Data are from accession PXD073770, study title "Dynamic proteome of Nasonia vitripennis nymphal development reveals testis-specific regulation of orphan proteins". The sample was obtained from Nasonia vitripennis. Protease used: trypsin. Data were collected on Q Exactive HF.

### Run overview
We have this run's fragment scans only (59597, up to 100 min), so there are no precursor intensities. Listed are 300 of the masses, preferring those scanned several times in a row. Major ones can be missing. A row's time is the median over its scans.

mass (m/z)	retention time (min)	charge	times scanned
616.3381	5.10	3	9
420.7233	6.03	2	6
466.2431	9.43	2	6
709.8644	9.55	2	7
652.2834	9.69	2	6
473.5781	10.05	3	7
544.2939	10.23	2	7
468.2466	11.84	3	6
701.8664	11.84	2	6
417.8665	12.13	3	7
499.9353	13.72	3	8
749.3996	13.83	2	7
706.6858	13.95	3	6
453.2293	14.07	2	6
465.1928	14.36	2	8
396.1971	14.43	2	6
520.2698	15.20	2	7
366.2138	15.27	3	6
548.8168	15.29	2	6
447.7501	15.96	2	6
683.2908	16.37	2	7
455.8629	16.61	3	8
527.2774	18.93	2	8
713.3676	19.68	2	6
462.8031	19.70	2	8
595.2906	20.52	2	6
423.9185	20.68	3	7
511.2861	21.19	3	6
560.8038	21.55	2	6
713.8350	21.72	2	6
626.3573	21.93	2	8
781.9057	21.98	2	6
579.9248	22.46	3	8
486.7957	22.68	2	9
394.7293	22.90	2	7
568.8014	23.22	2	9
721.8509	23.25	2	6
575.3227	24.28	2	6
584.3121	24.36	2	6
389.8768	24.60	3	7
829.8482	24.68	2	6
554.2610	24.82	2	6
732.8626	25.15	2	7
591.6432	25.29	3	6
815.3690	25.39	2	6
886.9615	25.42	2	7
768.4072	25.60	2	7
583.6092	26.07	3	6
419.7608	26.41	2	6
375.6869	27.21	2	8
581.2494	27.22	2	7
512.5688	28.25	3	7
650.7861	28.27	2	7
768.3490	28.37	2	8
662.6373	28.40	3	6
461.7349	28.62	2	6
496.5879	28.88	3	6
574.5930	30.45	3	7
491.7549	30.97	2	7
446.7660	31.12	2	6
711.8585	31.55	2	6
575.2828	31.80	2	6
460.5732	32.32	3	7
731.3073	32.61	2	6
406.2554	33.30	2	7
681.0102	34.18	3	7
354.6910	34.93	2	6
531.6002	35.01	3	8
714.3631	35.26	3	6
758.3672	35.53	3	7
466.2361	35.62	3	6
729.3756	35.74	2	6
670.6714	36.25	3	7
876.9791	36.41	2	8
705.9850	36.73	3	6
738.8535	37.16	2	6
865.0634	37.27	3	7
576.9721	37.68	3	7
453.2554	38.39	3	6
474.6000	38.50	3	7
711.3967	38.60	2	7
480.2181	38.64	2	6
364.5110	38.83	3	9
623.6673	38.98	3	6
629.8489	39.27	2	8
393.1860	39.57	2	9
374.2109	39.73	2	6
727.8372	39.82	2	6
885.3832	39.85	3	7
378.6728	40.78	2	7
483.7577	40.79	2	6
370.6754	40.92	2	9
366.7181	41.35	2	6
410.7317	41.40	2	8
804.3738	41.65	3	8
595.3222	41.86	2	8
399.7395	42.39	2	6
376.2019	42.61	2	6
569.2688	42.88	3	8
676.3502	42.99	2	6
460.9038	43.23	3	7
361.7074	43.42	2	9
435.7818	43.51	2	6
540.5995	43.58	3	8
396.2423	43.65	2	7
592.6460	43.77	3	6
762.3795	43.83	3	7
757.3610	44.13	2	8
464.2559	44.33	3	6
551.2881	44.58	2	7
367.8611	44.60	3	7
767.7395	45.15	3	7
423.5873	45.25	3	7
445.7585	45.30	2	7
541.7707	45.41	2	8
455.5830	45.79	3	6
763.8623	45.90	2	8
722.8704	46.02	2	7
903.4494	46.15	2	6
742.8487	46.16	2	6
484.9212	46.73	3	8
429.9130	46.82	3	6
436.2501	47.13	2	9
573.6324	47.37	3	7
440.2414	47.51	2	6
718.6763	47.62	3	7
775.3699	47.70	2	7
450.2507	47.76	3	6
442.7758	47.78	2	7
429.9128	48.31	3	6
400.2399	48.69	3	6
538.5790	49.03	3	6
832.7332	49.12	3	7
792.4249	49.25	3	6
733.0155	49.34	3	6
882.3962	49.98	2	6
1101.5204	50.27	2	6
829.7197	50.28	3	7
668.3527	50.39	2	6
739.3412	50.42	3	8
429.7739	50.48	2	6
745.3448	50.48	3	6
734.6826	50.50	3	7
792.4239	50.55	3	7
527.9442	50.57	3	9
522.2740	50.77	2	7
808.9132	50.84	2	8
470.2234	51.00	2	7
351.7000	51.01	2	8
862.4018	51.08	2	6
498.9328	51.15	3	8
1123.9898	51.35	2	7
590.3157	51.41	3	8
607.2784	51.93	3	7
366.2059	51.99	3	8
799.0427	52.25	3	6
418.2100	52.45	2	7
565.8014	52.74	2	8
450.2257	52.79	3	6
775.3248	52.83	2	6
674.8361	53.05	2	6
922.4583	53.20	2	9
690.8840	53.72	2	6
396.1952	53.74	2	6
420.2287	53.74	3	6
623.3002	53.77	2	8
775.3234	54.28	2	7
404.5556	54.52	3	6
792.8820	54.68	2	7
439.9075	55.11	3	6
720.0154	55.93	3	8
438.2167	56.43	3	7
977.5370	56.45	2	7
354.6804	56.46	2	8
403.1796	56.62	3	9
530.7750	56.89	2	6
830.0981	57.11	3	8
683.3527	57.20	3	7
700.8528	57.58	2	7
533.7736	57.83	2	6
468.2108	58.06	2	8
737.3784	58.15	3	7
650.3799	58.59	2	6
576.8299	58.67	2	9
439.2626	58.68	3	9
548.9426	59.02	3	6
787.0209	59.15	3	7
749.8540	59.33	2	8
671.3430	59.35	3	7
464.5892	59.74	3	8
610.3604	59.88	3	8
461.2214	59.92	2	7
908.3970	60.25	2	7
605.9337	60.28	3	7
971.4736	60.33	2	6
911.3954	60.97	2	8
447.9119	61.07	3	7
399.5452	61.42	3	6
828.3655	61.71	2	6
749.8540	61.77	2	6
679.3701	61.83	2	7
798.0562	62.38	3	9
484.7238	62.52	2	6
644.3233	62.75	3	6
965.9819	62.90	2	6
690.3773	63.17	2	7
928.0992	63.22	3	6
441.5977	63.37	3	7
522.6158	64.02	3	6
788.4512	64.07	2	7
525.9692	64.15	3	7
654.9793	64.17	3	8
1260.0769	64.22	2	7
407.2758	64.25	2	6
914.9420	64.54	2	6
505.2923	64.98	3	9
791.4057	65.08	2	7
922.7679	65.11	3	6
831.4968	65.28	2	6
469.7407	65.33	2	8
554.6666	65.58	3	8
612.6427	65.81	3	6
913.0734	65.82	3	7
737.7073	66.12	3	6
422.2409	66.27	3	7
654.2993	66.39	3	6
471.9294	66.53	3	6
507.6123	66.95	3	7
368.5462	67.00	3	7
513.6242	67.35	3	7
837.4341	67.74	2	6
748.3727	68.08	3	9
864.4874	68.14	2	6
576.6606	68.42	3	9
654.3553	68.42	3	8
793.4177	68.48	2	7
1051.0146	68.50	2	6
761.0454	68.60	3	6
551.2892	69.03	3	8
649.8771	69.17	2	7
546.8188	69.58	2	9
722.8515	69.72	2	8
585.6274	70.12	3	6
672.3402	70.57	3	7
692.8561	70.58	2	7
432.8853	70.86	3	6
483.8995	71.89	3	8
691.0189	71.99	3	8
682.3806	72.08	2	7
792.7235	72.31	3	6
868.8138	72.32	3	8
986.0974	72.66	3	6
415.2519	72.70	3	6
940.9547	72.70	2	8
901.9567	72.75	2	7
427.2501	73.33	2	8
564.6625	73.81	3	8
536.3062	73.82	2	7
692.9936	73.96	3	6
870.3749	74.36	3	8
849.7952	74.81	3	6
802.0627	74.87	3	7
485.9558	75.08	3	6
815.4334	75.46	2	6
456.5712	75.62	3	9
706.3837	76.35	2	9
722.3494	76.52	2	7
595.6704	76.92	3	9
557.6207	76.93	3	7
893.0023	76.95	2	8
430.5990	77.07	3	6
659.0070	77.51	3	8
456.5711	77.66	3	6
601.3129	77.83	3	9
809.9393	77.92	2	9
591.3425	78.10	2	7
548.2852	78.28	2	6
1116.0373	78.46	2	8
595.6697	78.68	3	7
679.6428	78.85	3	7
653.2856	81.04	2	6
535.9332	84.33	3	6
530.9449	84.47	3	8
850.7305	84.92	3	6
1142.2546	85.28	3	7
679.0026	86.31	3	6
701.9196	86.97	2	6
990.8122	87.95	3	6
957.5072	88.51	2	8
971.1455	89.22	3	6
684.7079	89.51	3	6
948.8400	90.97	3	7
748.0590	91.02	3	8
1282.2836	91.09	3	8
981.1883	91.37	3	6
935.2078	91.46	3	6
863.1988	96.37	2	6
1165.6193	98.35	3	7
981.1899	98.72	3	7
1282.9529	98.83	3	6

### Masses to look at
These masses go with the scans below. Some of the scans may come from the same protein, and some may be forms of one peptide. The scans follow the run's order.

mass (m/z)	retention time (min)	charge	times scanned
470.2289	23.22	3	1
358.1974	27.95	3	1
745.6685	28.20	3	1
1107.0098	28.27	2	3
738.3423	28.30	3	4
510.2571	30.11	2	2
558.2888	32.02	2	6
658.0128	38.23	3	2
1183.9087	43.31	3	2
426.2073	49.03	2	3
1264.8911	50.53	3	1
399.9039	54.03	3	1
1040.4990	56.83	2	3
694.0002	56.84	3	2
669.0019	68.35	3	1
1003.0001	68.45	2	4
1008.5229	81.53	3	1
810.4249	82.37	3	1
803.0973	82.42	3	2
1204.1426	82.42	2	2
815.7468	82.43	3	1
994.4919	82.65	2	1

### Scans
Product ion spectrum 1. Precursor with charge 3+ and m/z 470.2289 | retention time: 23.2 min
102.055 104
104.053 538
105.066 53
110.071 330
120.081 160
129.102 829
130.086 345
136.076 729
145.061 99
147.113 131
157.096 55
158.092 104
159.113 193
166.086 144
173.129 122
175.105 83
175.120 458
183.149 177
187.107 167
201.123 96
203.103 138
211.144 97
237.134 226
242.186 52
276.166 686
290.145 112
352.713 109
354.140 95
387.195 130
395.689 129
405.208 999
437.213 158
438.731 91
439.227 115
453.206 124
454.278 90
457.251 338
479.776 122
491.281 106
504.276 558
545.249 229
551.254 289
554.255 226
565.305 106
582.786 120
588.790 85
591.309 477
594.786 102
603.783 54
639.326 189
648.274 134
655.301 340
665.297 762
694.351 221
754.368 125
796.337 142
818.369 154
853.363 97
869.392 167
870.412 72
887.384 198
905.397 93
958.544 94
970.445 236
Assignment: TTVHTDYSVETR (confident)
What each peak is: imm(E) at 102.055, imm(H) at 110.071, imm(Y) at 136.076, y1-NH3+ at 158.092, internal SV-CO at 159.113, internal TV-CO at 173.129, a2+ at 175.105, y1+ at 175.120, internal SV at 187.107, internal TV at 201.123, b2+ at 203.103, internal VH at 237.134, y2+ at 276.166, internal HTD at 354.140, y3-H2O+ at 387.195, y3+ at 405.208, b4+ at 439.227, b8++ at 453.206, y4+ at 504.276, y9-H2O++ at 545.249, y9++ at 554.255, y5+ at 591.309, y10-H2O++ at 594.786, y10++ at 603.783, b6+ at 655.301, y6+ at 754.368, b7+ at 818.369, y7+ at 869.392, b8-H2O+ at 887.384, b8+ at 905.397, y8+ at 970.445
Probably mixed in: SGMNNFDR, 2+, precursor 470.70. Ions: b2+ at 145.061, y2+ at 290.145, y3+ at 437.213, y4+ at 551.254, y5+ at 665.297, y6+ at 796.337, y7+ at 853.363

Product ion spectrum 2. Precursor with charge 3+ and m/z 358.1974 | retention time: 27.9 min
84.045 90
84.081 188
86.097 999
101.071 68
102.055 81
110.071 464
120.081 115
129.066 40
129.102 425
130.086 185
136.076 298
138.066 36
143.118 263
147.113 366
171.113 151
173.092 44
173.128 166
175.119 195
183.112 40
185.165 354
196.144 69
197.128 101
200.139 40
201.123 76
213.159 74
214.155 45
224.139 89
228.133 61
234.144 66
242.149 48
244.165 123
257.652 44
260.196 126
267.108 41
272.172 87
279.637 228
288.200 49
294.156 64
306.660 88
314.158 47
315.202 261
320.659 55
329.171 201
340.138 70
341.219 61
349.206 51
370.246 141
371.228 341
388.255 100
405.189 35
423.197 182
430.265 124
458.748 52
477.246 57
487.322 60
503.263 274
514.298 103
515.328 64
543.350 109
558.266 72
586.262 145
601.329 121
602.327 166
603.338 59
Assignment: GVHEYVQLK (confident)
What each peak is: imm(E-H2O) at 84.045, imm(K-NH3) at 84.081, imm(L/I) at 86.097, imm(Q) at 101.071, imm(E) at 102.055, imm(H) at 110.071, a2+ at 129.102, y1-NH3+ at 130.086, imm(Y) at 136.076, y1+ at 147.113, internal VQ-CO at 200.139, internal QL-CO at 214.155, internal VQ at 228.133, internal QL at 242.149, y4++ at 244.165, y2+ at 260.196, internal HE at 267.108, b3+ at 294.156, internal VQL at 341.219, y3-H2O+ at 370.246, y3-NH3+ at 371.228, y3+ at 388.255, b4-H2O+ at 405.189, b4+ at 423.197, y7++ at 458.748, y4+ at 487.322, a5+ at 558.266, b5+ at 586.262

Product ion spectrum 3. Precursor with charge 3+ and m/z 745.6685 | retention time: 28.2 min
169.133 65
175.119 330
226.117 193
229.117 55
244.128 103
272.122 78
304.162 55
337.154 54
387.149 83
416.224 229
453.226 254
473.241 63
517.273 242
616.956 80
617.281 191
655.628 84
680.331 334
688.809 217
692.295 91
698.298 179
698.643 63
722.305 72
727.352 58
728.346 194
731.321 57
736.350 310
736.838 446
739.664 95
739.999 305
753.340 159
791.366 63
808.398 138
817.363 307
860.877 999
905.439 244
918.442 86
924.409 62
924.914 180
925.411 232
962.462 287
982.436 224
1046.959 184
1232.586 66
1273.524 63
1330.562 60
Assignment: AAEDKSQETGAYGPQYTGPSR with a sodium ion in place of a proton (+21.982 Da) (unlocalised) (fairly confident)
What each peak is: y1+ at 175.119, internal PQ at 226.117, a3+ at 244.128, b3+ at 272.122, b4+ at 387.149, y4+ at 416.224, y8++ at 453.226, y5+ at 517.273, y6+ at 680.331, parent-H2O+++ at 739.664, parent-NH3+++ at 739.999, y14++ at 753.340, y7-NH3+ at 791.366, y7+ at 808.398, y15++ at 817.363, y16++ at 860.877, y8+ at 905.439, y17++ at 924.914, y17++ iso1 at 925.411, y9+ at 962.462, y18++ at 982.436, y19++ at 1046.959, b12+ at 1273.524, b13+ at 1330.562

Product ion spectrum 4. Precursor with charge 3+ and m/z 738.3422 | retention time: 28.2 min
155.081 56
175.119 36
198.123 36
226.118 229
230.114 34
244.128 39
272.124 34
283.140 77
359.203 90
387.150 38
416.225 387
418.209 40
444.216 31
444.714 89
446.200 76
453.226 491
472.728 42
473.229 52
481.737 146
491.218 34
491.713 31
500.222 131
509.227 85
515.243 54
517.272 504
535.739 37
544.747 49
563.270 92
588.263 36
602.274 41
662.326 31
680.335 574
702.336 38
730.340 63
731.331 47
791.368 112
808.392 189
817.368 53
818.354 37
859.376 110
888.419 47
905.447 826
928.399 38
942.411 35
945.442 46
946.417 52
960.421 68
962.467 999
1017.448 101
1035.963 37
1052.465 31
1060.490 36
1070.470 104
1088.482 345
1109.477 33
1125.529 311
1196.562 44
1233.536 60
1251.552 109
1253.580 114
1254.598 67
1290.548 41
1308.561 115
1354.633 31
Compared with scan 3, the neutral mass is about 21.98 Da lighter. The peaks in common include that scan's y1+, y4+, y5+, y6+, y7+, y8+, y8++ and y9+. Shifted by that mass, divided by the ion's charge: scan 3's b12+ to 1251.552, b13+ to 1308.561, y19++ to 1035.963.
Assignment: AAEDKSQETGAYGPQYTGPSR (confident)
What each peak is: internal GP at 155.081, y1+ at 175.119, internal PQ-CO at 198.123, internal PQ at 226.118, internal TGA at 230.114, a3+ at 244.128, b3+ at 272.124, internal GPQ at 283.140, y3+ at 359.203, b4+ at 387.150, y4+ at 416.225, y8-H2O++ at 444.216, y8-NH3++ at 444.714, internal YGPQ at 446.200, y8++ at 453.226, y9-H2O++ at 472.728, y9++ at 481.737, b10-H2O++ at 500.222, b10++ at 509.227, b5+ at 515.243, y5+ at 517.272, b11-H2O++ at 535.739, b11++ at 544.747, y10++ at 563.270, b6+ at 602.274, y6-H2O+ at 662.326, y6+ at 680.335, a7+ at 702.336, b7+ at 730.340, y7-NH3+ at 791.368, y7+ at 808.392, b8+ at 859.376, y8-NH3+ at 888.419, y8+ at 905.447, b9-H2O+ at 942.411, y9-NH3+ at 945.442, b9+ at 960.421, y9+ at 962.467, b10+ at 1017.448, y19++ at 1035.963, a11+ at 1060.490, b11-H2O+ at 1070.470, b11+ at 1088.482, y10+ at 1125.529, y11+ at 1196.562, b12-H2O+ at 1233.536, b12+ at 1251.552, y12+ at 1253.580, b13-H2O+ at 1290.548, b13+ at 1308.561, y13+ at 1354.633

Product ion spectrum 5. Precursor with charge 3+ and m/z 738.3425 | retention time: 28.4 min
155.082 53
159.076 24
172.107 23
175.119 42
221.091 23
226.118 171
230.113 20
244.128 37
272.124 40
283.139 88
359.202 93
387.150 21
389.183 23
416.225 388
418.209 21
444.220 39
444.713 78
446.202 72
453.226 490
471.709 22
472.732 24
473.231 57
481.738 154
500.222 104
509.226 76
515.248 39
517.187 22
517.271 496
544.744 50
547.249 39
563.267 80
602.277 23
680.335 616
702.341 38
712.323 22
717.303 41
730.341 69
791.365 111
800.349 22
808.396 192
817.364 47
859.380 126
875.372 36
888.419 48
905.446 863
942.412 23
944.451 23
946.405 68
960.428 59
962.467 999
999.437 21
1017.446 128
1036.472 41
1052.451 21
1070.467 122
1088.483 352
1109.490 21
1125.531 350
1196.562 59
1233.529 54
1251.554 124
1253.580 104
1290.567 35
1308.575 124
The same precursor as scan 4 and at about the same time. Shared peaks include scan 4's y8+, y8++, y9+, y9++, y10+, y10++, y11+ and y12+.
Assignment: AAEDKSQETGAYGPQYTGPSR (confident)
What each peak is: internal GP at 155.082, internal TG at 159.076, y1+ at 175.119, internal YG at 221.091, internal PQ at 226.118, internal TGA at 230.113, a3+ at 244.128, b3+ at 272.124, internal GPQ at 283.139, y3+ at 359.202, b4+ at 387.150, internal PQY at 389.183, y4+ at 416.225, y8-H2O++ at 444.220, y8-NH3++ at 444.713, internal YGPQ at 446.202, y8++ at 453.226, b9-H2O++ at 471.709, y9-H2O++ at 472.732, internal KSQE at 473.231, y9++ at 481.738, b10-H2O++ at 500.222, b10++ at 509.226, b5+ at 515.248, y5+ at 517.271, b11++ at 544.744, internal PQYTG at 547.249, y10++ at 563.267, b6+ at 602.277, y6+ at 680.335, a7+ at 702.341, b7-H2O+ at 712.323, b7+ at 730.341, y7-NH3+ at 791.365, y7+ at 808.396, b8+ at 859.380, y8-NH3+ at 888.419, y8+ at 905.446, b9-H2O+ at 942.412, y9-H2O+ at 944.451, b9+ at 960.428, y9+ at 962.467, b10-H2O+ at 999.437, b10+ at 1017.446, b11-H2O+ at 1070.467, b11+ at 1088.483, y10+ at 1125.531, y11+ at 1196.562, b12-H2O+ at 1233.529, b12+ at 1251.554, y12+ at 1253.580, b13-H2O+ at 1290.567, b13+ at 1308.575

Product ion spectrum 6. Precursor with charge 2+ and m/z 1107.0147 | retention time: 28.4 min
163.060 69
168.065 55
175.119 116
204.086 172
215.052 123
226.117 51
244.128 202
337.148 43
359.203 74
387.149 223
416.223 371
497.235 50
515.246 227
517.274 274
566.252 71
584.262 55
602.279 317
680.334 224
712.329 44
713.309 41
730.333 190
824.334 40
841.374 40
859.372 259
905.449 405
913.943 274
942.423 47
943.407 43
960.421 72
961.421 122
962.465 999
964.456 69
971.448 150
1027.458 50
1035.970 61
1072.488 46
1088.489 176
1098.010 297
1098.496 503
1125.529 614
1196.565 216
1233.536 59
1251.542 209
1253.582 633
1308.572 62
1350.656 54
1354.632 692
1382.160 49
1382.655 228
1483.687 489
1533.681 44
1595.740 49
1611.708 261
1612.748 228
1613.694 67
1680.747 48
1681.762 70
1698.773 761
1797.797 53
Same neutral mass as scan 5, at another charge and at about the same time. The peaks in common include scan 5's y4+, y5+, y6+, y8+, y9+, y10+, y11+ and y12+.
Assignment: AAEDKSQETGAYGPQYTGPSR (confident)
What each peak is: y1+ at 175.119, internal PQ at 226.117, a3+ at 244.128, y3+ at 359.203, b4+ at 387.149, y4+ at 416.223, b5-H2O+ at 497.235, b5+ at 515.246, y5+ at 517.274, b6-H2O+ at 584.262, b6+ at 602.279, y6+ at 680.334, b7-H2O+ at 712.329, b7-NH3+ at 713.309, b7+ at 730.333, b8-H2O+ at 841.374, b8+ at 859.372, y8+ at 905.449, y17++ at 913.943, b9-H2O+ at 942.423, b9-NH3+ at 943.407, b9+ at 960.421, y9+ at 962.465, y18++ at 971.448, y19-NH3++ at 1027.458, y19++ at 1035.970, b11+ at 1088.489, parent-H2O++ at 1098.010, parent-NH3++ at 1098.496, y10+ at 1125.529, y11+ at 1196.565, b12-H2O+ at 1233.536, b12+ at 1251.542, y12+ at 1253.582, b13+ at 1308.572, y13+ at 1354.632, y14+ at 1483.687, b15+ at 1533.681, y15+ at 1611.708, y16-H2O+ at 1680.747, y16-NH3+ at 1681.762, y16+ at 1698.773, b17+ at 1797.797

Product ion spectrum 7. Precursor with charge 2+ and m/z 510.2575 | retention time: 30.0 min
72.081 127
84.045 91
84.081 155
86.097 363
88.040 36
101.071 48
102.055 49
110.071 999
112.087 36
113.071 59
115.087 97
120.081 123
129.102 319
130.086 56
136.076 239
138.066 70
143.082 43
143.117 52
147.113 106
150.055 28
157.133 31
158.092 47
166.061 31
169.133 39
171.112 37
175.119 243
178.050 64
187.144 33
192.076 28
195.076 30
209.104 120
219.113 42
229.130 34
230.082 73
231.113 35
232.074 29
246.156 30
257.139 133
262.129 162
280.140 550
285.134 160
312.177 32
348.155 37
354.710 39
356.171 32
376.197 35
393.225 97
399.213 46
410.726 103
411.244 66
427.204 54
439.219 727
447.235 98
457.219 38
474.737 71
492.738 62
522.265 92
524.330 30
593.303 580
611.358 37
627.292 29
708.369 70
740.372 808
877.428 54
Assignment: AAHFAEFAR (confident)
What each peak is: imm(E-H2O) at 84.045, imm(E) at 102.055, imm(H) at 110.071, imm(R-NH3) at 112.087, a2+ at 115.087, imm(F) at 120.081, b2+ at 143.082, y1-NH3+ at 158.092, y1+ at 175.119, internal AH at 209.104, internal FA at 219.113, y2-NH3+ at 229.130, y2+ at 246.156, internal HF-CO at 257.139, b3-H2O+ at 262.129, b3+ at 280.140, internal HF at 285.134, internal FAE at 348.155, internal AHF at 356.171, y3-NH3+ at 376.197, y3+ at 393.225, a4+ at 399.213, b4+ at 427.204, y7++ at 439.219, y8++ at 474.737, y4+ at 522.265, y5+ at 593.303, b6+ at 627.292, y6+ at 740.372, y7+ at 877.428

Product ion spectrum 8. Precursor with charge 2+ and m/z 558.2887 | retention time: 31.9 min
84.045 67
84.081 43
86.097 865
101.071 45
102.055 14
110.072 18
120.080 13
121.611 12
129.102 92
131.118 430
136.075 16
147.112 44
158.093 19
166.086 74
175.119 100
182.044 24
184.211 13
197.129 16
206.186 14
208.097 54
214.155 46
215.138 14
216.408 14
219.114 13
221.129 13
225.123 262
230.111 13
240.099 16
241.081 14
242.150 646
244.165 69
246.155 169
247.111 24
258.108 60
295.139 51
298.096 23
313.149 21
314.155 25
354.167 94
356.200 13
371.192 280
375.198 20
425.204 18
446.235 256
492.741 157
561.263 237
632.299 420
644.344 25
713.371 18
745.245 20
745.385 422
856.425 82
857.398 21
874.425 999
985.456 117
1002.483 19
Assignment: LQELADAEAR (confident)
What each peak is: imm(E-H2O) at 84.045, imm(L/I) at 86.097, imm(Q) at 101.071, imm(E) at 102.055, y1-NH3+ at 158.093, y1+ at 175.119, a2+ at 214.155, b2-NH3+ at 225.123, internal QE-CO at 230.111, internal QE-H2O at 240.099, b2+ at 242.150, y2+ at 246.155, internal QE at 258.108, b3-NH3+ at 354.167, b3+ at 371.192, y3+ at 375.198, y4+ at 446.235, y9-H2O++ at 492.741, y5+ at 561.263, y6+ at 632.299, y7+ at 745.385, y8-NH3+ at 857.398, y8+ at 874.425, y9-NH3+ at 985.456, y9+ at 1002.483

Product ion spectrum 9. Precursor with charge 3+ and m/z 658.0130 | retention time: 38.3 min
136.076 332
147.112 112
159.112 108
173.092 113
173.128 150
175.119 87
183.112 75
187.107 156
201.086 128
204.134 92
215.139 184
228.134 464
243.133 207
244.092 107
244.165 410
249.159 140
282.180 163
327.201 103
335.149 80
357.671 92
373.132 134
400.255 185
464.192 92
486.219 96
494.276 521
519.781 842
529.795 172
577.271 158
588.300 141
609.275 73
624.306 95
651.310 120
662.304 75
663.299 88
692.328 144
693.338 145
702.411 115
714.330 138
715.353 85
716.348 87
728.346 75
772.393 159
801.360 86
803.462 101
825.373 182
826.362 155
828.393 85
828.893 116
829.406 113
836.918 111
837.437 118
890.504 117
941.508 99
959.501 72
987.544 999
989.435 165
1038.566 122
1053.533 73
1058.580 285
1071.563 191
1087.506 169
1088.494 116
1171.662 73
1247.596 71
Assignment: VSIENEELAPSTSSKPVGK (confident)
What each peak is: y1+ at 147.112, a2+ at 159.112, b2+ at 187.107, y2+ at 204.134, b3-H2O+ at 282.180, internal ENE at 373.132, y4+ at 400.255, internal IENE at 486.219, y10++ at 494.276, y11++ at 529.795, internal PSTSSK at 588.300, y7+ at 702.411, y15++ at 772.393, b7+ at 801.360, y8+ at 803.462, y16++ at 836.918, y10+ at 987.544, y11+ at 1058.580, y12+ at 1171.662

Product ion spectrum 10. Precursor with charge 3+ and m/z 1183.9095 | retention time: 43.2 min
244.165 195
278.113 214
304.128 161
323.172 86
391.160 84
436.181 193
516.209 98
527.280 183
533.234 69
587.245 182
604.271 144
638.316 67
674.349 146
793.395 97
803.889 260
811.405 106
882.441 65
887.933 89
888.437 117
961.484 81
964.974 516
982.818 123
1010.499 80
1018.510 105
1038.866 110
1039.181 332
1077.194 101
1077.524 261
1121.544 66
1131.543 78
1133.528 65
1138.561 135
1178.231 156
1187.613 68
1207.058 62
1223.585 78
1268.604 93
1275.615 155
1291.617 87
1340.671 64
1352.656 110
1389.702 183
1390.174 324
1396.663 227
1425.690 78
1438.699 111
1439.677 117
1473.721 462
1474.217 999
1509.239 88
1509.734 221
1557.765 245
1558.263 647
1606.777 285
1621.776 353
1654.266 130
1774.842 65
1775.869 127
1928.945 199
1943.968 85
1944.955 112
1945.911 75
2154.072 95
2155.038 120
Assignment: ASYNPAPAPVHYQPQPGPAPAYHQQAHFGPEPK (confident)
What each peak is: y2+ at 244.165, internal YN at 278.113, b3-H2O+ at 304.128, internal PQP at 323.172, b4+ at 436.181, b5-NH3+ at 516.209, y5+ at 527.280, b5+ at 533.234, b6-NH3+ at 587.245, b6+ at 604.271, y11++ at 638.316, y6+ at 674.349, y7-H2O+ at 793.395, y14++ at 803.889, y7+ at 811.405, y8+ at 882.441, y16++ at 887.933, b17++ at 888.437, y18++ at 964.974, y9+ at 1010.499, y20++ at 1077.524, y10-NH3+ at 1121.544, y10+ at 1138.561, parent-NH3+++ at 1178.231, b12+ at 1268.604, y11+ at 1275.615, y23++ at 1291.617, b13+ at 1396.663, y12+ at 1438.699, y27++ at 1473.721, y27++ iso1 at 1474.217, y28++ at 1509.239, y13+ at 1509.734, y29++ at 1557.765, y29++ iso1 at 1558.263, y14+ at 1606.777, b15+ at 1621.776, y16+ at 1774.842, b17+ at 1775.869, y18+ at 1928.945, y20+ at 2154.072

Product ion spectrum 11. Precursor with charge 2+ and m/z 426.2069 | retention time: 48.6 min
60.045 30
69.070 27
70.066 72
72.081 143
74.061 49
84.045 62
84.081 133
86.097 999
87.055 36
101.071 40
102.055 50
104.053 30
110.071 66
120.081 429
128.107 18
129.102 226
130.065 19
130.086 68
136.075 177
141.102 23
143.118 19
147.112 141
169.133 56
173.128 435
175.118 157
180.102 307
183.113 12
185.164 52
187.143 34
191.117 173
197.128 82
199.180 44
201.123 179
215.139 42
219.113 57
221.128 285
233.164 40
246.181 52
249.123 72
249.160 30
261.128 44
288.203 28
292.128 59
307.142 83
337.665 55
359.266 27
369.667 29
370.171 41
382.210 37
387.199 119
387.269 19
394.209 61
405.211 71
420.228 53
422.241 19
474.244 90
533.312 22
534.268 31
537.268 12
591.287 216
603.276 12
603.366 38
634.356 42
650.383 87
Assignment: LM(+15.99)GFPDR (leaning)
What each peak is: imm(P) at 70.066, imm(L/I) at 86.097, imm(M) at 104.053, imm(F) at 120.081, y1+ at 175.118, b2-CH4SO+ at 197.128, b2+ at 261.128, y6-CH4SO++ at 337.665, y6++ at 369.667, y3-NH3+ at 370.171, y3+ at 387.199, parent-CH4SO++ at 394.209, y4+ at 534.268, y5+ at 591.287

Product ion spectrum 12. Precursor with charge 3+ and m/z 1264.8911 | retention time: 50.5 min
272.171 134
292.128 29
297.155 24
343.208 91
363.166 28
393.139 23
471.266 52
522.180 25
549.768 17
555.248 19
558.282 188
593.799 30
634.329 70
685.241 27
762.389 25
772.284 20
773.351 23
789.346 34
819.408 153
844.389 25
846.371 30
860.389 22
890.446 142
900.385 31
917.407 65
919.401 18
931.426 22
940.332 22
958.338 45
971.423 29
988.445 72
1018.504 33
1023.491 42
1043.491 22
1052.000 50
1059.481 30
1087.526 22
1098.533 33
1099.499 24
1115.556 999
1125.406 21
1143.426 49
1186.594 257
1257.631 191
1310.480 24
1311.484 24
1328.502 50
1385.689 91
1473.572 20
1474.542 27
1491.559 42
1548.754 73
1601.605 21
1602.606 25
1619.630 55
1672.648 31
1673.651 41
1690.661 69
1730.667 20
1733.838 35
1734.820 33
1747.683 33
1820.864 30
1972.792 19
Assignment: YGGDEYSGEGQGQYQAGPQSGQYQAAPQAGQYQAPR (confident)
What each peak is: y2+ at 272.171, internal QY at 292.128, internal APQ at 297.155, y3+ at 343.208, internal YQA at 363.166, b4+ at 393.139, y4+ at 471.266, b5+ at 522.180, y10-NH3++ at 549.768, y10++ at 558.282, y11++ at 593.799, y5+ at 634.329, b6+ at 685.241, y6+ at 762.389, b7+ at 772.284, y7+ at 819.408, y8+ at 890.446, b9-H2O+ at 940.332, b9+ at 958.338, y9+ at 1018.504, y19++ at 1023.491, y20-NH3++ at 1043.491, y20++ at 1052.000, y21++ at 1087.526, y10-NH3+ at 1098.533, y10+ at 1115.556, b11-H2O+ at 1125.406, b11+ at 1143.426, y11+ at 1186.594, y12+ at 1257.631, b13-H2O+ at 1310.480, b13-NH3+ at 1311.484, b13+ at 1328.502, y13+ at 1385.689, b14-NH3+ at 1474.542, b14+ at 1491.559, y14+ at 1548.754, b15-H2O+ at 1601.605, b15-NH3+ at 1602.606, b15+ at 1619.630, b16-H2O+ at 1672.648, b16-H2O+ iso1 at 1673.651, b16+ at 1690.661, b17-NH3+ at 1730.667, y16+ at 1733.838, b17+ at 1747.683, y17+ at 1820.864, b19+ at 1972.792

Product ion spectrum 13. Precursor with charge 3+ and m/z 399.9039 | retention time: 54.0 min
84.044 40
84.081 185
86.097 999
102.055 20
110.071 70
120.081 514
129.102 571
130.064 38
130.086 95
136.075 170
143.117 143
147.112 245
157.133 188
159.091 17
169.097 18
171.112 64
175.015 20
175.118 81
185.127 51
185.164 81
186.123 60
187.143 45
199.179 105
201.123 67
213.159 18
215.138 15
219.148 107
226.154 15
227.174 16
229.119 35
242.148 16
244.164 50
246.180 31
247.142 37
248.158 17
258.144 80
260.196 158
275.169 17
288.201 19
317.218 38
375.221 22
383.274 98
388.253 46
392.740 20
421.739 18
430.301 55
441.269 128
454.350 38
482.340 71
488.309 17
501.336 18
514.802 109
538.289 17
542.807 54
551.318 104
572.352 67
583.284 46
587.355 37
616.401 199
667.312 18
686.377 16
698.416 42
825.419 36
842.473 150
Assignment: IGGKPAWLDLK (confident)
What each peak is: imm(K-NH3) at 84.081, imm(L/I) at 86.097, y1-H2O+ at 129.102, y1-NH3+ at 130.086, a2+ at 143.117, y1+ at 147.112, imm(W) at 159.091, b2+ at 171.112, y2+ at 260.196, y3+ at 375.221, y7++ at 421.739, y4+ at 488.309, y10++ at 542.807, internal PAWLD at 583.284, y7+ at 842.473

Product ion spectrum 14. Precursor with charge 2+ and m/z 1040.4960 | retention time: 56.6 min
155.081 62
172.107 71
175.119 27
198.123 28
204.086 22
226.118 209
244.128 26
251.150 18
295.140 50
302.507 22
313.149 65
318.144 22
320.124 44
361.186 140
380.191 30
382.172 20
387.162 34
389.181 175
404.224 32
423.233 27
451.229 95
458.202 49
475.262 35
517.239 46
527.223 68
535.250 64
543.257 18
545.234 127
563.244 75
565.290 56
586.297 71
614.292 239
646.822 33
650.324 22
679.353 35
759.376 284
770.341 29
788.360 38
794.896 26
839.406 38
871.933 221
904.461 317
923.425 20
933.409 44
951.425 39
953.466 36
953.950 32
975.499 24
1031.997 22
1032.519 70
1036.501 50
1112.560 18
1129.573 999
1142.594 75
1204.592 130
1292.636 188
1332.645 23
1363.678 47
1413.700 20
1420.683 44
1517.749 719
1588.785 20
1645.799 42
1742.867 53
Assignment: SSYPGAPGAYPGAPQGFAGTAR (confident)
What each peak is: internal PG at 155.081, y1+ at 175.119, internal PQ-CO at 198.123, internal PQ at 226.118, internal YPG at 318.144, b3-H2O+ at 320.124, internal PGAPG at 380.191, internal YPGA at 389.181, y4+ at 404.224, internal PGAPQ at 451.229, y5+ at 475.262, a6+ at 535.250, internal PGAYPG at 543.257, b6-H2O+ at 545.234, b6+ at 563.244, y12++ at 565.290, y13++ at 646.822, y7+ at 679.353, y16++ at 759.376, b9-H2O+ at 770.341, b9+ at 788.360, y17++ at 794.896, y19++ at 871.933, y9+ at 904.461, a10+ at 923.425, b10-H2O+ at 933.409, b10+ at 951.425, y20++ at 953.466, y10+ at 975.499, y11+ at 1032.519, y12+ at 1129.573, y13+ at 1292.636, y14+ at 1363.678, y15+ at 1420.683, y16+ at 1517.749, y17+ at 1588.785, y18+ at 1645.799, y19+ at 1742.867

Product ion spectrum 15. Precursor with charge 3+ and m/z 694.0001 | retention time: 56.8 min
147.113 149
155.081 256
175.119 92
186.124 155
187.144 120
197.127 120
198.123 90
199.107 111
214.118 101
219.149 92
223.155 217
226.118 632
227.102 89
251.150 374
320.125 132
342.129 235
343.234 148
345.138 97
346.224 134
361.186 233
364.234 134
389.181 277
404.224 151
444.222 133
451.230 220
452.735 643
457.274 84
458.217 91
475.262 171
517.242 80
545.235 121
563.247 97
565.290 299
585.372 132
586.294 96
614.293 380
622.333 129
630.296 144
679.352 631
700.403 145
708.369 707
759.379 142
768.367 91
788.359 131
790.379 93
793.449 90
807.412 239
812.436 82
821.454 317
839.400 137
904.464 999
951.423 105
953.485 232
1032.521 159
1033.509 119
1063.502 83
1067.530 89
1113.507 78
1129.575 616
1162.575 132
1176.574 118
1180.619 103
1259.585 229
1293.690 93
The same neutral mass as scan 14, at another charge and at about the same time. Recurring here: that scan's y4+, y5+, y7+, y9+, y11+, y12+, y12++ and y16++.
Assignment: SSYPGAPGAYPGAPQGFAGTAR (confident)
What each peak is: y1+ at 175.119, internal PGA at 226.118, b3-H2O+ at 320.125, internal YPGA at 389.181, y4+ at 404.224, y9-NH3++ at 444.222, internal PGAPQ at 451.230, y9++ at 452.735, y5+ at 475.262, b6-H2O+ at 545.235, b6+ at 563.247, y12++ at 565.290, y6+ at 622.333, y7+ at 679.352, y16++ at 759.379, b9+ at 788.359, y8-NH3+ at 790.379, y8+ at 807.412, y9+ at 904.464, b10+ at 951.423, y11+ at 1032.521, y12+ at 1129.575

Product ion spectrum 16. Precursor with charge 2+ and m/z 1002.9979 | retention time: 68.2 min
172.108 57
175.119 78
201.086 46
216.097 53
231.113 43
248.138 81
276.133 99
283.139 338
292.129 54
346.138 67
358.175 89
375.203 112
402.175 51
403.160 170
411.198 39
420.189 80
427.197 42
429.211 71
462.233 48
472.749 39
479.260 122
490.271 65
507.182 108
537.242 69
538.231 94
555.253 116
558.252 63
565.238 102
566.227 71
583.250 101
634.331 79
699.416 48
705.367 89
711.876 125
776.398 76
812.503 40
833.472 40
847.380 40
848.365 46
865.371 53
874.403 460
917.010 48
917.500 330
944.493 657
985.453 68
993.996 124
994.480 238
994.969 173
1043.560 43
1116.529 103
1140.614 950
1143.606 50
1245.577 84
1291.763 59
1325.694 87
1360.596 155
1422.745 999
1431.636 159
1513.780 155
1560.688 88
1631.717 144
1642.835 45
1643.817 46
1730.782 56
Assignment: QSFGYPGQPVPAAAGSPFAR (confident)
What each peak is: y1+ at 175.119, b2+ at 216.097, internal PGQ at 283.139, internal SFG at 292.129, b3-NH3+ at 346.138, b4-H2O+ at 402.175, b4-NH3+ at 403.160, b4+ at 420.189, y10++ at 472.749, internal PGQPV at 479.260, y4+ at 490.271, a5+ at 555.253, b5-H2O+ at 565.238, b5-NH3+ at 566.227, b5+ at 583.250, y6+ at 634.331, y7+ at 705.367, y15++ at 711.876, y8+ at 776.398, y10+ at 944.493, parent-H2O++ at 993.996, parent-NH3++ at 994.480, y11+ at 1043.560, y12+ at 1140.614, y14+ at 1325.694, y15+ at 1422.745, y17+ at 1642.835
Probably mixed in: QFVAEADEIEPGTEWER, 2+, precursor 1003.46. Ions: b2+ at 276.133, b3+ at 375.203, y7+ at 874.403, y9+ at 1116.529, y10+ at 1245.577, y11+ at 1360.596, y12+ at 1431.636, y13+ at 1560.688, y14+ at 1631.717, y15+ at 1730.782

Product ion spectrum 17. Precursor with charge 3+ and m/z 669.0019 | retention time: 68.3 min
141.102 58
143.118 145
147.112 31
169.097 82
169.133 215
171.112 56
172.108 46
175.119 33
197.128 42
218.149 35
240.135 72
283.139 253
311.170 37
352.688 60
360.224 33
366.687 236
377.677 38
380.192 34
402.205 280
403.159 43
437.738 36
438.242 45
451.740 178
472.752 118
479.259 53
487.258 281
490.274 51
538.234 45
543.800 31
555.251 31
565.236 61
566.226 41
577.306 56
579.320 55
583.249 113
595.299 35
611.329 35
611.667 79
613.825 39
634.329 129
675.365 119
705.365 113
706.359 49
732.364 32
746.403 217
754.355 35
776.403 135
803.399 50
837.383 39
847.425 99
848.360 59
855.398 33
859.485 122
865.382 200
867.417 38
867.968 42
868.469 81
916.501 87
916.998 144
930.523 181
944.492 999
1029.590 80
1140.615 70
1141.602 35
The same neutral mass as scan 16, at another charge and at about the same time. Recurring here: that scan's y1+, y4+, y6+, y7+, y8+, y10+, y10++ and y12+.
Assignment: QSFGYPGQPVPAAAGSPFAR (confident)
What each peak is: y1+ at 175.119, internal PAA at 240.135, internal PGQ at 283.139, internal PAAA at 311.170, y8-NH3++ at 380.192, b4-NH3+ at 403.159, y10++ at 472.752, internal PGQPV at 479.259, y4+ at 490.274, a5+ at 555.251, b5-H2O+ at 565.236, b5-NH3+ at 566.226, y5+ at 577.306, b5+ at 583.249, y6+ at 634.329, y7+ at 705.365, y8+ at 776.403, a8+ at 837.383, b8-NH3+ at 848.360, b8+ at 865.382, y10+ at 944.492, y12+ at 1140.615
Probably mixed in: AVPPIDATHAVAIASVEAAAK, 3+, precursor 668.04. Ions: y1+ at 147.112, b2+ at 171.112, y2+ at 218.149, y4+ at 360.224, y7+ at 675.365, y8+ at 746.403, y9+ at 859.485, y10+ at 930.523, y11+ at 1029.590

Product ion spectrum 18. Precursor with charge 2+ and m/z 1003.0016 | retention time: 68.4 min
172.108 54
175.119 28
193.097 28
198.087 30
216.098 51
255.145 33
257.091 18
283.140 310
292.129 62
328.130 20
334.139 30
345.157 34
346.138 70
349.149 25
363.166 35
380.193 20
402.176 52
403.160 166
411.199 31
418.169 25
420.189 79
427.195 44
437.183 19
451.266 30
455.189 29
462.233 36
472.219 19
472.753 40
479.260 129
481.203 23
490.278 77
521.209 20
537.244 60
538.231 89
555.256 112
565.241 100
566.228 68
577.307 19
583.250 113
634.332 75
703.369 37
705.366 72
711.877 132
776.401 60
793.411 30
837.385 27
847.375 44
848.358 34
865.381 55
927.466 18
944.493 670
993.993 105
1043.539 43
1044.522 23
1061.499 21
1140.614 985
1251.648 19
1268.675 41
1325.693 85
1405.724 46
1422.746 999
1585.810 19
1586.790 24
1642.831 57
Same neutral mass as scan 17, at another charge and at about the same time. Shared peaks include that scan's y4+, y5+, y6+, y7+, y8+, y10+, y10++ and y12+.
Assignment: QSFGYPGQPVPAAAGSPFAR (confident)
What each peak is: y1+ at 175.119, b2-H2O+ at 198.087, b2+ at 216.098, internal PGQ at 283.140, internal SFG at 292.129, b3-H2O+ at 345.157, b3-NH3+ at 346.138, b3+ at 363.166, internal PGQP at 380.193, b4-H2O+ at 402.176, b4-NH3+ at 403.160, b4+ at 420.189, internal SFGY at 455.189, y10++ at 472.753, internal PGQPV at 479.260, y4+ at 490.278, a5+ at 555.256, b5-H2O+ at 565.241, b5-NH3+ at 566.228, y5+ at 577.307, b5+ at 583.250, y6+ at 634.332, y15-NH3++ at 703.369, y7+ at 705.366, y15++ at 711.877, y8+ at 776.401, y16++ at 793.411, a8+ at 837.385, b8-H2O+ at 847.375, b8-NH3+ at 848.358, b8+ at 865.381, y10-NH3+ at 927.466, y10+ at 944.493, parent-H2O++ at 993.993, b10+ at 1061.499, y12+ at 1140.614, y13-NH3+ at 1251.648, y13+ at 1268.675, y14+ at 1325.693, y15-NH3+ at 1405.724, y15+ at 1422.746, y16+ at 1585.810, y17+ at 1642.831

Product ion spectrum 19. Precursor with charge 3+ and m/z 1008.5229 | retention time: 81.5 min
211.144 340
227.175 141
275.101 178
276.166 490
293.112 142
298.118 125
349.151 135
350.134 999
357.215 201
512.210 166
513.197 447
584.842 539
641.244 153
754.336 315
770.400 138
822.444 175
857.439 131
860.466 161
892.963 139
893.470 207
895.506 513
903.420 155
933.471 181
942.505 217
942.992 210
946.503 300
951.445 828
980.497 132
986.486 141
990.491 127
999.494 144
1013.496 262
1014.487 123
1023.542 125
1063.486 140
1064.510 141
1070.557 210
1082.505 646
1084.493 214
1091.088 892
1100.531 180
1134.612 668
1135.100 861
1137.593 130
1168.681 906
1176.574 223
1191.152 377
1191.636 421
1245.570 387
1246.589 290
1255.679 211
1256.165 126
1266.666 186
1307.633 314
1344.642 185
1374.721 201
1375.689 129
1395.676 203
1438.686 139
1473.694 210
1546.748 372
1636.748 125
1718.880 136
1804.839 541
Assignment: WQNDYDKLIKPLIEENQPAYILYR isolated at M+1 (tentative)
What each peak is: b2-NH3+ at 298.118, y7+ at 895.506, b8+ at 1063.486, y9+ at 1137.593, b9+ at 1176.574, y10+ at 1266.666, y11+ at 1395.676, y14+ at 1718.880

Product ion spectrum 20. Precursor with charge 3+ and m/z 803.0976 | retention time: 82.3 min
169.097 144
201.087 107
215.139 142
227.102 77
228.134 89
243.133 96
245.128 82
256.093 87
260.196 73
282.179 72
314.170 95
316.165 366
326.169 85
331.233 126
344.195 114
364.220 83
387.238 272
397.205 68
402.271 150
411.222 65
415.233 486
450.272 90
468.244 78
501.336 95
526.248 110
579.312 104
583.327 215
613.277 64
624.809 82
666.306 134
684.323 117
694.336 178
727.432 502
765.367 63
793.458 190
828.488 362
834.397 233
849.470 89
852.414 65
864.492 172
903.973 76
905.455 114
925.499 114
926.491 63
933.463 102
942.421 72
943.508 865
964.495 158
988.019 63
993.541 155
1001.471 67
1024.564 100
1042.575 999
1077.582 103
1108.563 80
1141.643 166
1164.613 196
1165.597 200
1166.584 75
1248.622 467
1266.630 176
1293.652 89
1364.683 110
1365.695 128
Assignment: APFVPAPLAEDGTVVDTPEVAALK (confident)
What each peak is: b2+ at 169.097, internal AE at 201.087, internal PE at 227.102, internal PF at 245.128, y2+ at 260.196, internal APL at 282.179, internal LAE at 314.170, b3+ at 316.165, internal PEV at 326.169, y3+ at 331.233, internal PFV at 344.195, y7++ at 364.220, a4+ at 387.238, internal PEVA at 397.205, y4+ at 402.271, internal PLAE at 411.222, b4+ at 415.233, internal PAPLA at 450.272, internal PEVAA at 468.244, y5+ at 501.336, internal PLAED at 526.248, internal PAPLAE at 579.312, b6+ at 583.327, y7+ at 727.432, b8+ at 793.458, b9+ at 864.492, y18-H2O++ at 903.973, y9-H2O+ at 925.499, y9+ at 943.508, y20-H2O++ at 988.019, b10+ at 993.541, y10-H2O+ at 1024.564, y10+ at 1042.575, b11+ at 1108.563, y11+ at 1141.643, b13-H2O+ at 1248.622, b13+ at 1266.630, b14+ at 1365.695

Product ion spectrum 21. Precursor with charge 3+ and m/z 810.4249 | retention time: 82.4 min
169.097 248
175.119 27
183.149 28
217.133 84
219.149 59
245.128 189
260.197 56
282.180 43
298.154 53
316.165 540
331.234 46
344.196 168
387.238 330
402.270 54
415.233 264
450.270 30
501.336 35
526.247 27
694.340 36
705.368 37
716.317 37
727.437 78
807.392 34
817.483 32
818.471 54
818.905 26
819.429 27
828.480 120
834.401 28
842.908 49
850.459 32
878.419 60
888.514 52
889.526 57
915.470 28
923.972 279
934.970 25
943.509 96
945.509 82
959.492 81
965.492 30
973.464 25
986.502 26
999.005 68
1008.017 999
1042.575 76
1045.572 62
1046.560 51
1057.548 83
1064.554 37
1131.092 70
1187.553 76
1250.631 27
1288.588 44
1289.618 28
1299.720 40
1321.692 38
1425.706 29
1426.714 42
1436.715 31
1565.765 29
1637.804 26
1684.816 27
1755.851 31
Relative to scan 20, this peptide measures about 21.98 Da heavier. Recurring here: that scan's b4+, y2+, y3+, y4+, y5+, y7+, y9+ and y10+.
Assignment: APFVPAPLAEDGTVVDTPEVAALK with a sodium ion in place of a proton (+21.982 Da); the site is not settled (fairly confident)
What each peak is: b2+ at 169.097, internal PF-CO at 217.133, internal PF at 245.128, y2+ at 260.197, internal APL at 282.180, b3-H2O+ at 298.154, b3+ at 316.165, y3+ at 331.234, internal PFV at 344.196, a4+ at 387.238, y4+ at 402.270, b4+ at 415.233, internal PAPLA at 450.270, y5+ at 501.336, y21+++ at 705.368, y7+ at 727.437, y16++ at 818.905, y8+ at 828.480, y18++ at 923.972, y9+ at 943.509, y19++ at 959.492, y20-H2O++ at 999.005, y20++ at 1008.017, y10+ at 1042.575, y21++ at 1057.548, y22++ at 1131.092, y13+ at 1299.720, y14+ at 1436.715, y15+ at 1565.765, b17-H2O+ at 1684.816

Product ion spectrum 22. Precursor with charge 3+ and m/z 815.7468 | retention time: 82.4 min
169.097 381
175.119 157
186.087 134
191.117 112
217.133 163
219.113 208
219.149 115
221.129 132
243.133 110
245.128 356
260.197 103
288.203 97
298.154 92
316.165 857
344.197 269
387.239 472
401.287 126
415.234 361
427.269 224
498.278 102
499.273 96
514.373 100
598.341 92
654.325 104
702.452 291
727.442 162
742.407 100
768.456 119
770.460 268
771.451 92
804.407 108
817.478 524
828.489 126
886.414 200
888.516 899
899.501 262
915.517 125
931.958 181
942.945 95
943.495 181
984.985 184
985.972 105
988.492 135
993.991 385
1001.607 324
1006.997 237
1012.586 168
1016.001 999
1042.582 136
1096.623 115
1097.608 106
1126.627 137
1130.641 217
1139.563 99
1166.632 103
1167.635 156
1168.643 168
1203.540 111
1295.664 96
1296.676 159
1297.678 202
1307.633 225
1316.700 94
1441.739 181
Assignment: APFVPAPLAEDGTVVDTPEVAALK and a calcium ion in place of two protons (+37.947 Da), position not fixed by the fragments (tentative)
What each peak is: b2+ at 169.097, y2+ at 260.197, b3-H2O+ at 298.154, b3+ at 316.165, internal PFV at 344.197, a4+ at 387.239, b4+ at 415.234, y7+ at 727.442, y8+ at 828.489, y18++ at 931.958, y20-H2O++ at 1006.997, y20++ at 1016.001, y10+ at 1042.582, b12+ at 1203.540

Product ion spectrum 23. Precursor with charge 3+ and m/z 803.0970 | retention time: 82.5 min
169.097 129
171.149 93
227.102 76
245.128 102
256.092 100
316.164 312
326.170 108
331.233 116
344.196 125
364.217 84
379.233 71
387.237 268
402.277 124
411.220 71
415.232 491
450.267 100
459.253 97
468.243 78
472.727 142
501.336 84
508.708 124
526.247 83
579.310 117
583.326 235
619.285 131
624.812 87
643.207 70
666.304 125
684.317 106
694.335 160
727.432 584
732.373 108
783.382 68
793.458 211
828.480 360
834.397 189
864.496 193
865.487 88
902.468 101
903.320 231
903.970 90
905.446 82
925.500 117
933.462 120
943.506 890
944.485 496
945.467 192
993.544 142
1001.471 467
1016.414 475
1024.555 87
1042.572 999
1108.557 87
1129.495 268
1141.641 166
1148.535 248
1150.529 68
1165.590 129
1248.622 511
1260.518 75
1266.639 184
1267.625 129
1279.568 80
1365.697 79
The same precursor as scan 20 and at about the same time. Shared peaks include scan 20's b14+, y3+, y5+, y7+, y7++, y9+, y10+ and y11+.
Assignment: APFVPAPLAEDGTVVDTPEVAALK (confident)
What each peak is: b2+ at 169.097, internal PE at 227.102, internal PF at 245.128, b3+ at 316.164, internal PEV at 326.170, y3+ at 331.233, internal PFV at 344.196, y7++ at 364.217, internal PAPL at 379.233, a4+ at 387.237, internal PLAE at 411.220, b4+ at 415.232, internal PAPLA at 450.267, internal PEVAA at 468.243, y5+ at 501.336, internal PLAED at 526.247, internal PAPLAE at 579.310, b6+ at 583.326, y7+ at 727.432, b8+ at 793.458, y8+ at 828.480, b9+ at 864.496, y18-H2O++ at 903.970, y9-H2O+ at 925.500, y9+ at 943.506, b10+ at 993.544, y10-H2O+ at 1024.555, y10+ at 1042.572, b11+ at 1108.557, y11+ at 1141.641, b12+ at 1165.590, b13-H2O+ at 1248.622, b13+ at 1266.639, b14+ at 1365.697

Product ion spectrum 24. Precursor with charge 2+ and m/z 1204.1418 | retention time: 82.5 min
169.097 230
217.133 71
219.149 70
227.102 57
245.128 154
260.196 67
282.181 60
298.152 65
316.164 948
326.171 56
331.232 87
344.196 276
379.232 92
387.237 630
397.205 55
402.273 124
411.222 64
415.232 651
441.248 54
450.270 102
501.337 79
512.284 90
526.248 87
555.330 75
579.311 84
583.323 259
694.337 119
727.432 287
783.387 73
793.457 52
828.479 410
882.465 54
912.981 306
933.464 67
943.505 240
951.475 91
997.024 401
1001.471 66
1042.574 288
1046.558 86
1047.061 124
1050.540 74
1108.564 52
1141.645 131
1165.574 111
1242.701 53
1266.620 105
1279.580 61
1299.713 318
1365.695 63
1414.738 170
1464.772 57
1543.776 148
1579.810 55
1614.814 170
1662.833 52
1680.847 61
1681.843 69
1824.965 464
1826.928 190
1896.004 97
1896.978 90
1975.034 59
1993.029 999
The same neutral mass as scan 23, at another charge and at about the same time. Recurring here: that scan's b14+, y3+, y5+, y7+, y8+, y9+, y10+ and y11+.
Assignment: APFVPAPLAEDGTVVDTPEVAALK (confident)
What each peak is: b2+ at 169.097, internal PF-CO at 217.133, internal PE at 227.102, internal PF at 245.128, y2+ at 260.196, internal APL at 282.181, b3-H2O+ at 298.152, b3+ at 316.164, internal PEV at 326.171, y3+ at 331.232, internal PFV at 344.196, internal PAPL at 379.232, a4+ at 387.237, internal PEVA at 397.205, y4+ at 402.273, internal PLAE at 411.222, b4+ at 415.232, internal PFVP at 441.248, internal PAPLA at 450.270, y5+ at 501.337, b5+ at 512.284, internal PLAED at 526.248, a6+ at 555.330, internal PAPLAE at 579.311, b6+ at 583.323, y7+ at 727.432, b8+ at 793.457, y8+ at 828.479, y18++ at 912.981, y9+ at 943.505, y20++ at 997.024, y10+ at 1042.574, y21++ at 1046.558, y21++ iso1 at 1047.061, b11+ at 1108.564, y11+ at 1141.645, b12+ at 1165.574, y13+ at 1299.713, b14+ at 1365.695, y14+ at 1414.738, b15+ at 1464.772, y15+ at 1543.776, y16+ at 1614.814, b17-H2O+ at 1662.833, b17+ at 1680.847, b17+ iso1 at 1681.843, y18+ at 1824.965, y19+ at 1896.004, y20-H2O+ at 1975.034, y20+ at 1993.029

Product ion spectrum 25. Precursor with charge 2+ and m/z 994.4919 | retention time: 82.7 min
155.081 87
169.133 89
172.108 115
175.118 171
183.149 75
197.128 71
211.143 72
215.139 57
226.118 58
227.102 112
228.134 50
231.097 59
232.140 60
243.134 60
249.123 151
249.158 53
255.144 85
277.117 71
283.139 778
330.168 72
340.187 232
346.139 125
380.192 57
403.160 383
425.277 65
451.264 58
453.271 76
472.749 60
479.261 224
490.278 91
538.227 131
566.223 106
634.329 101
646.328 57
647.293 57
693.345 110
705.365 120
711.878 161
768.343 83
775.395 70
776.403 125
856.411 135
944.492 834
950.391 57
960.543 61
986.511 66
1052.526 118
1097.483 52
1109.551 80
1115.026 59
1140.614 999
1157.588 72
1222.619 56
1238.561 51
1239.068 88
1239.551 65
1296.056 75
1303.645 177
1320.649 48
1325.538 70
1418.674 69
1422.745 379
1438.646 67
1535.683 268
Compared with scan 16, this peptide measures about 17.01 Da lighter. Recurring here: that scan's y6+, y7+, y8+, y10+, y10++, y12+, y15+ and y15++.
Assignment: (-17.03)-QSFGYPGQPVPAAAGSPFAR (confident)
What each peak is: internal PG at 155.081, internal PV-CO at 169.133, y1+ at 175.118, internal PV at 197.128, internal QP at 226.118, internal PGQ at 283.139, b3+ at 346.139, internal PGQP at 380.192, b4+ at 403.160, y10++ at 472.749, internal PGQPV at 479.261, y4+ at 490.278, a5+ at 538.227, b5+ at 566.223, y6+ at 634.329, y7+ at 705.365, y15++ at 711.878, y8+ at 776.403, y10+ at 944.492, y12+ at 1140.614, y15+ at 1422.745

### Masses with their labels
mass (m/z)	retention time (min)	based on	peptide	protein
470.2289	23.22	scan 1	TTVHTDYSVETR	Twinfilin (A0A7M7GCZ9)
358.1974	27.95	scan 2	GVHEYVQLK	Twinfilin (A0A7M7GCZ9)
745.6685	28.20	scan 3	AAEDKSQETGAYGPQYTGPSR and a sodium ion in place of a proton (+21.982 Da), position not fixed by the fragments	Uncharacterized protein (A0A7M7G1N3)
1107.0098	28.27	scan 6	AAEDKSQETGAYGPQYTGPSR	Uncharacterized protein (A0A7M7G1N3)
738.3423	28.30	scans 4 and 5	AAEDKSQETGAYGPQYTGPSR	Uncharacterized protein (A0A7M7G1N3)
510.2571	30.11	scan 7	AAHFAEFAR	Uncharacterized protein (A0A7M7G1N3)
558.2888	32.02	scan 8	LQELADAEAR	Uncharacterized protein (A0A7M7G1N3)
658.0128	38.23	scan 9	VSIENEELAPSTSSKPVGK	Twinfilin (A0A7M7GCZ9)
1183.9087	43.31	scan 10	ASYNPAPAPVHYQPQPGPAPAYHQQAHFGPEPK	Uncharacterized protein (A0A7M7G1N3)
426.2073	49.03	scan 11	LM(+15.99)GFPDR (uncertain)	Uncharacterized protein (A0A7M6UW47), if the peptide is right
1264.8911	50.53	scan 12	YGGDEYSGEGQGQYQAGPQSGQYQAAPQAGQYQAPR	Uncharacterized protein (A0A7M7G1N3)
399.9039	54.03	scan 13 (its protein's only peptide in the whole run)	IGGKPAWLDLK	MYND-type domain-containing protein (A0A7M7IST3) (rests on one peptide)
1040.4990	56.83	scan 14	SSYPGAPGAYPGAPQGFAGTAR	Uncharacterized protein (A0A7M7G1N3)
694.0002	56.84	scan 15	SSYPGAPGAYPGAPQGFAGTAR	Uncharacterized protein (A0A7M7G1N3)
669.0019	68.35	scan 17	QSFGYPGQPVPAAAGSPFAR	Uncharacterized protein (A0A7M7G1N3)
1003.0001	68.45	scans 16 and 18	QSFGYPGQPVPAAAGSPFAR	Uncharacterized protein (A0A7M7G1N3)
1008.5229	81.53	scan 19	WQNDYDKLIKPLIEENQPAYILYR isolated at M+1 (only a guess)	Twinfilin (A0A7M7GCZ9), if the peptide is right
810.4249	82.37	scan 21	APFVPAPLAEDGTVVDTPEVAALK and a sodium ion in place of a proton (+21.982 Da), position not fixed by the fragments	Uncharacterized protein (A0A7M7G1N3)
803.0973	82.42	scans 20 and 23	APFVPAPLAEDGTVVDTPEVAALK	Uncharacterized protein (A0A7M7G1N3)
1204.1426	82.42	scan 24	APFVPAPLAEDGTVVDTPEVAALK	Uncharacterized protein (A0A7M7G1N3)
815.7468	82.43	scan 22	APFVPAPLAEDGTVVDTPEVAALK with a calcium ion in place of two protons (+37.947 Da); the site is not settled (only a guess)	Uncharacterized protein (A0A7M7G1N3), if the peptide is right
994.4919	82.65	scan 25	(-17.03)-QSFGYPGQPVPAAAGSPFAR	Uncharacterized protein (A0A7M7G1N3)

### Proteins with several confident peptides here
- Scans 1, 2 and 9: 3 peptides of Twinfilin (100123226, A0A7M7GCZ9). These scans cover residues 30-48, 161-172 and 197-205 of its 348 residues. Scan 19 may belong here too.
- Scans 3, 4, 5, 6, 7, 8, 10, 12, 14, 15, 16, 17, 18, 20, 21, 23, 24 and 25: 8 peptides of Uncharacterized protein (100118785, A0A7M7G1N3). These scans cover residues 55-63, 68-141, 151-174, 178-187 and 191-248 of its 277 residues. Scan 22 may belong here too.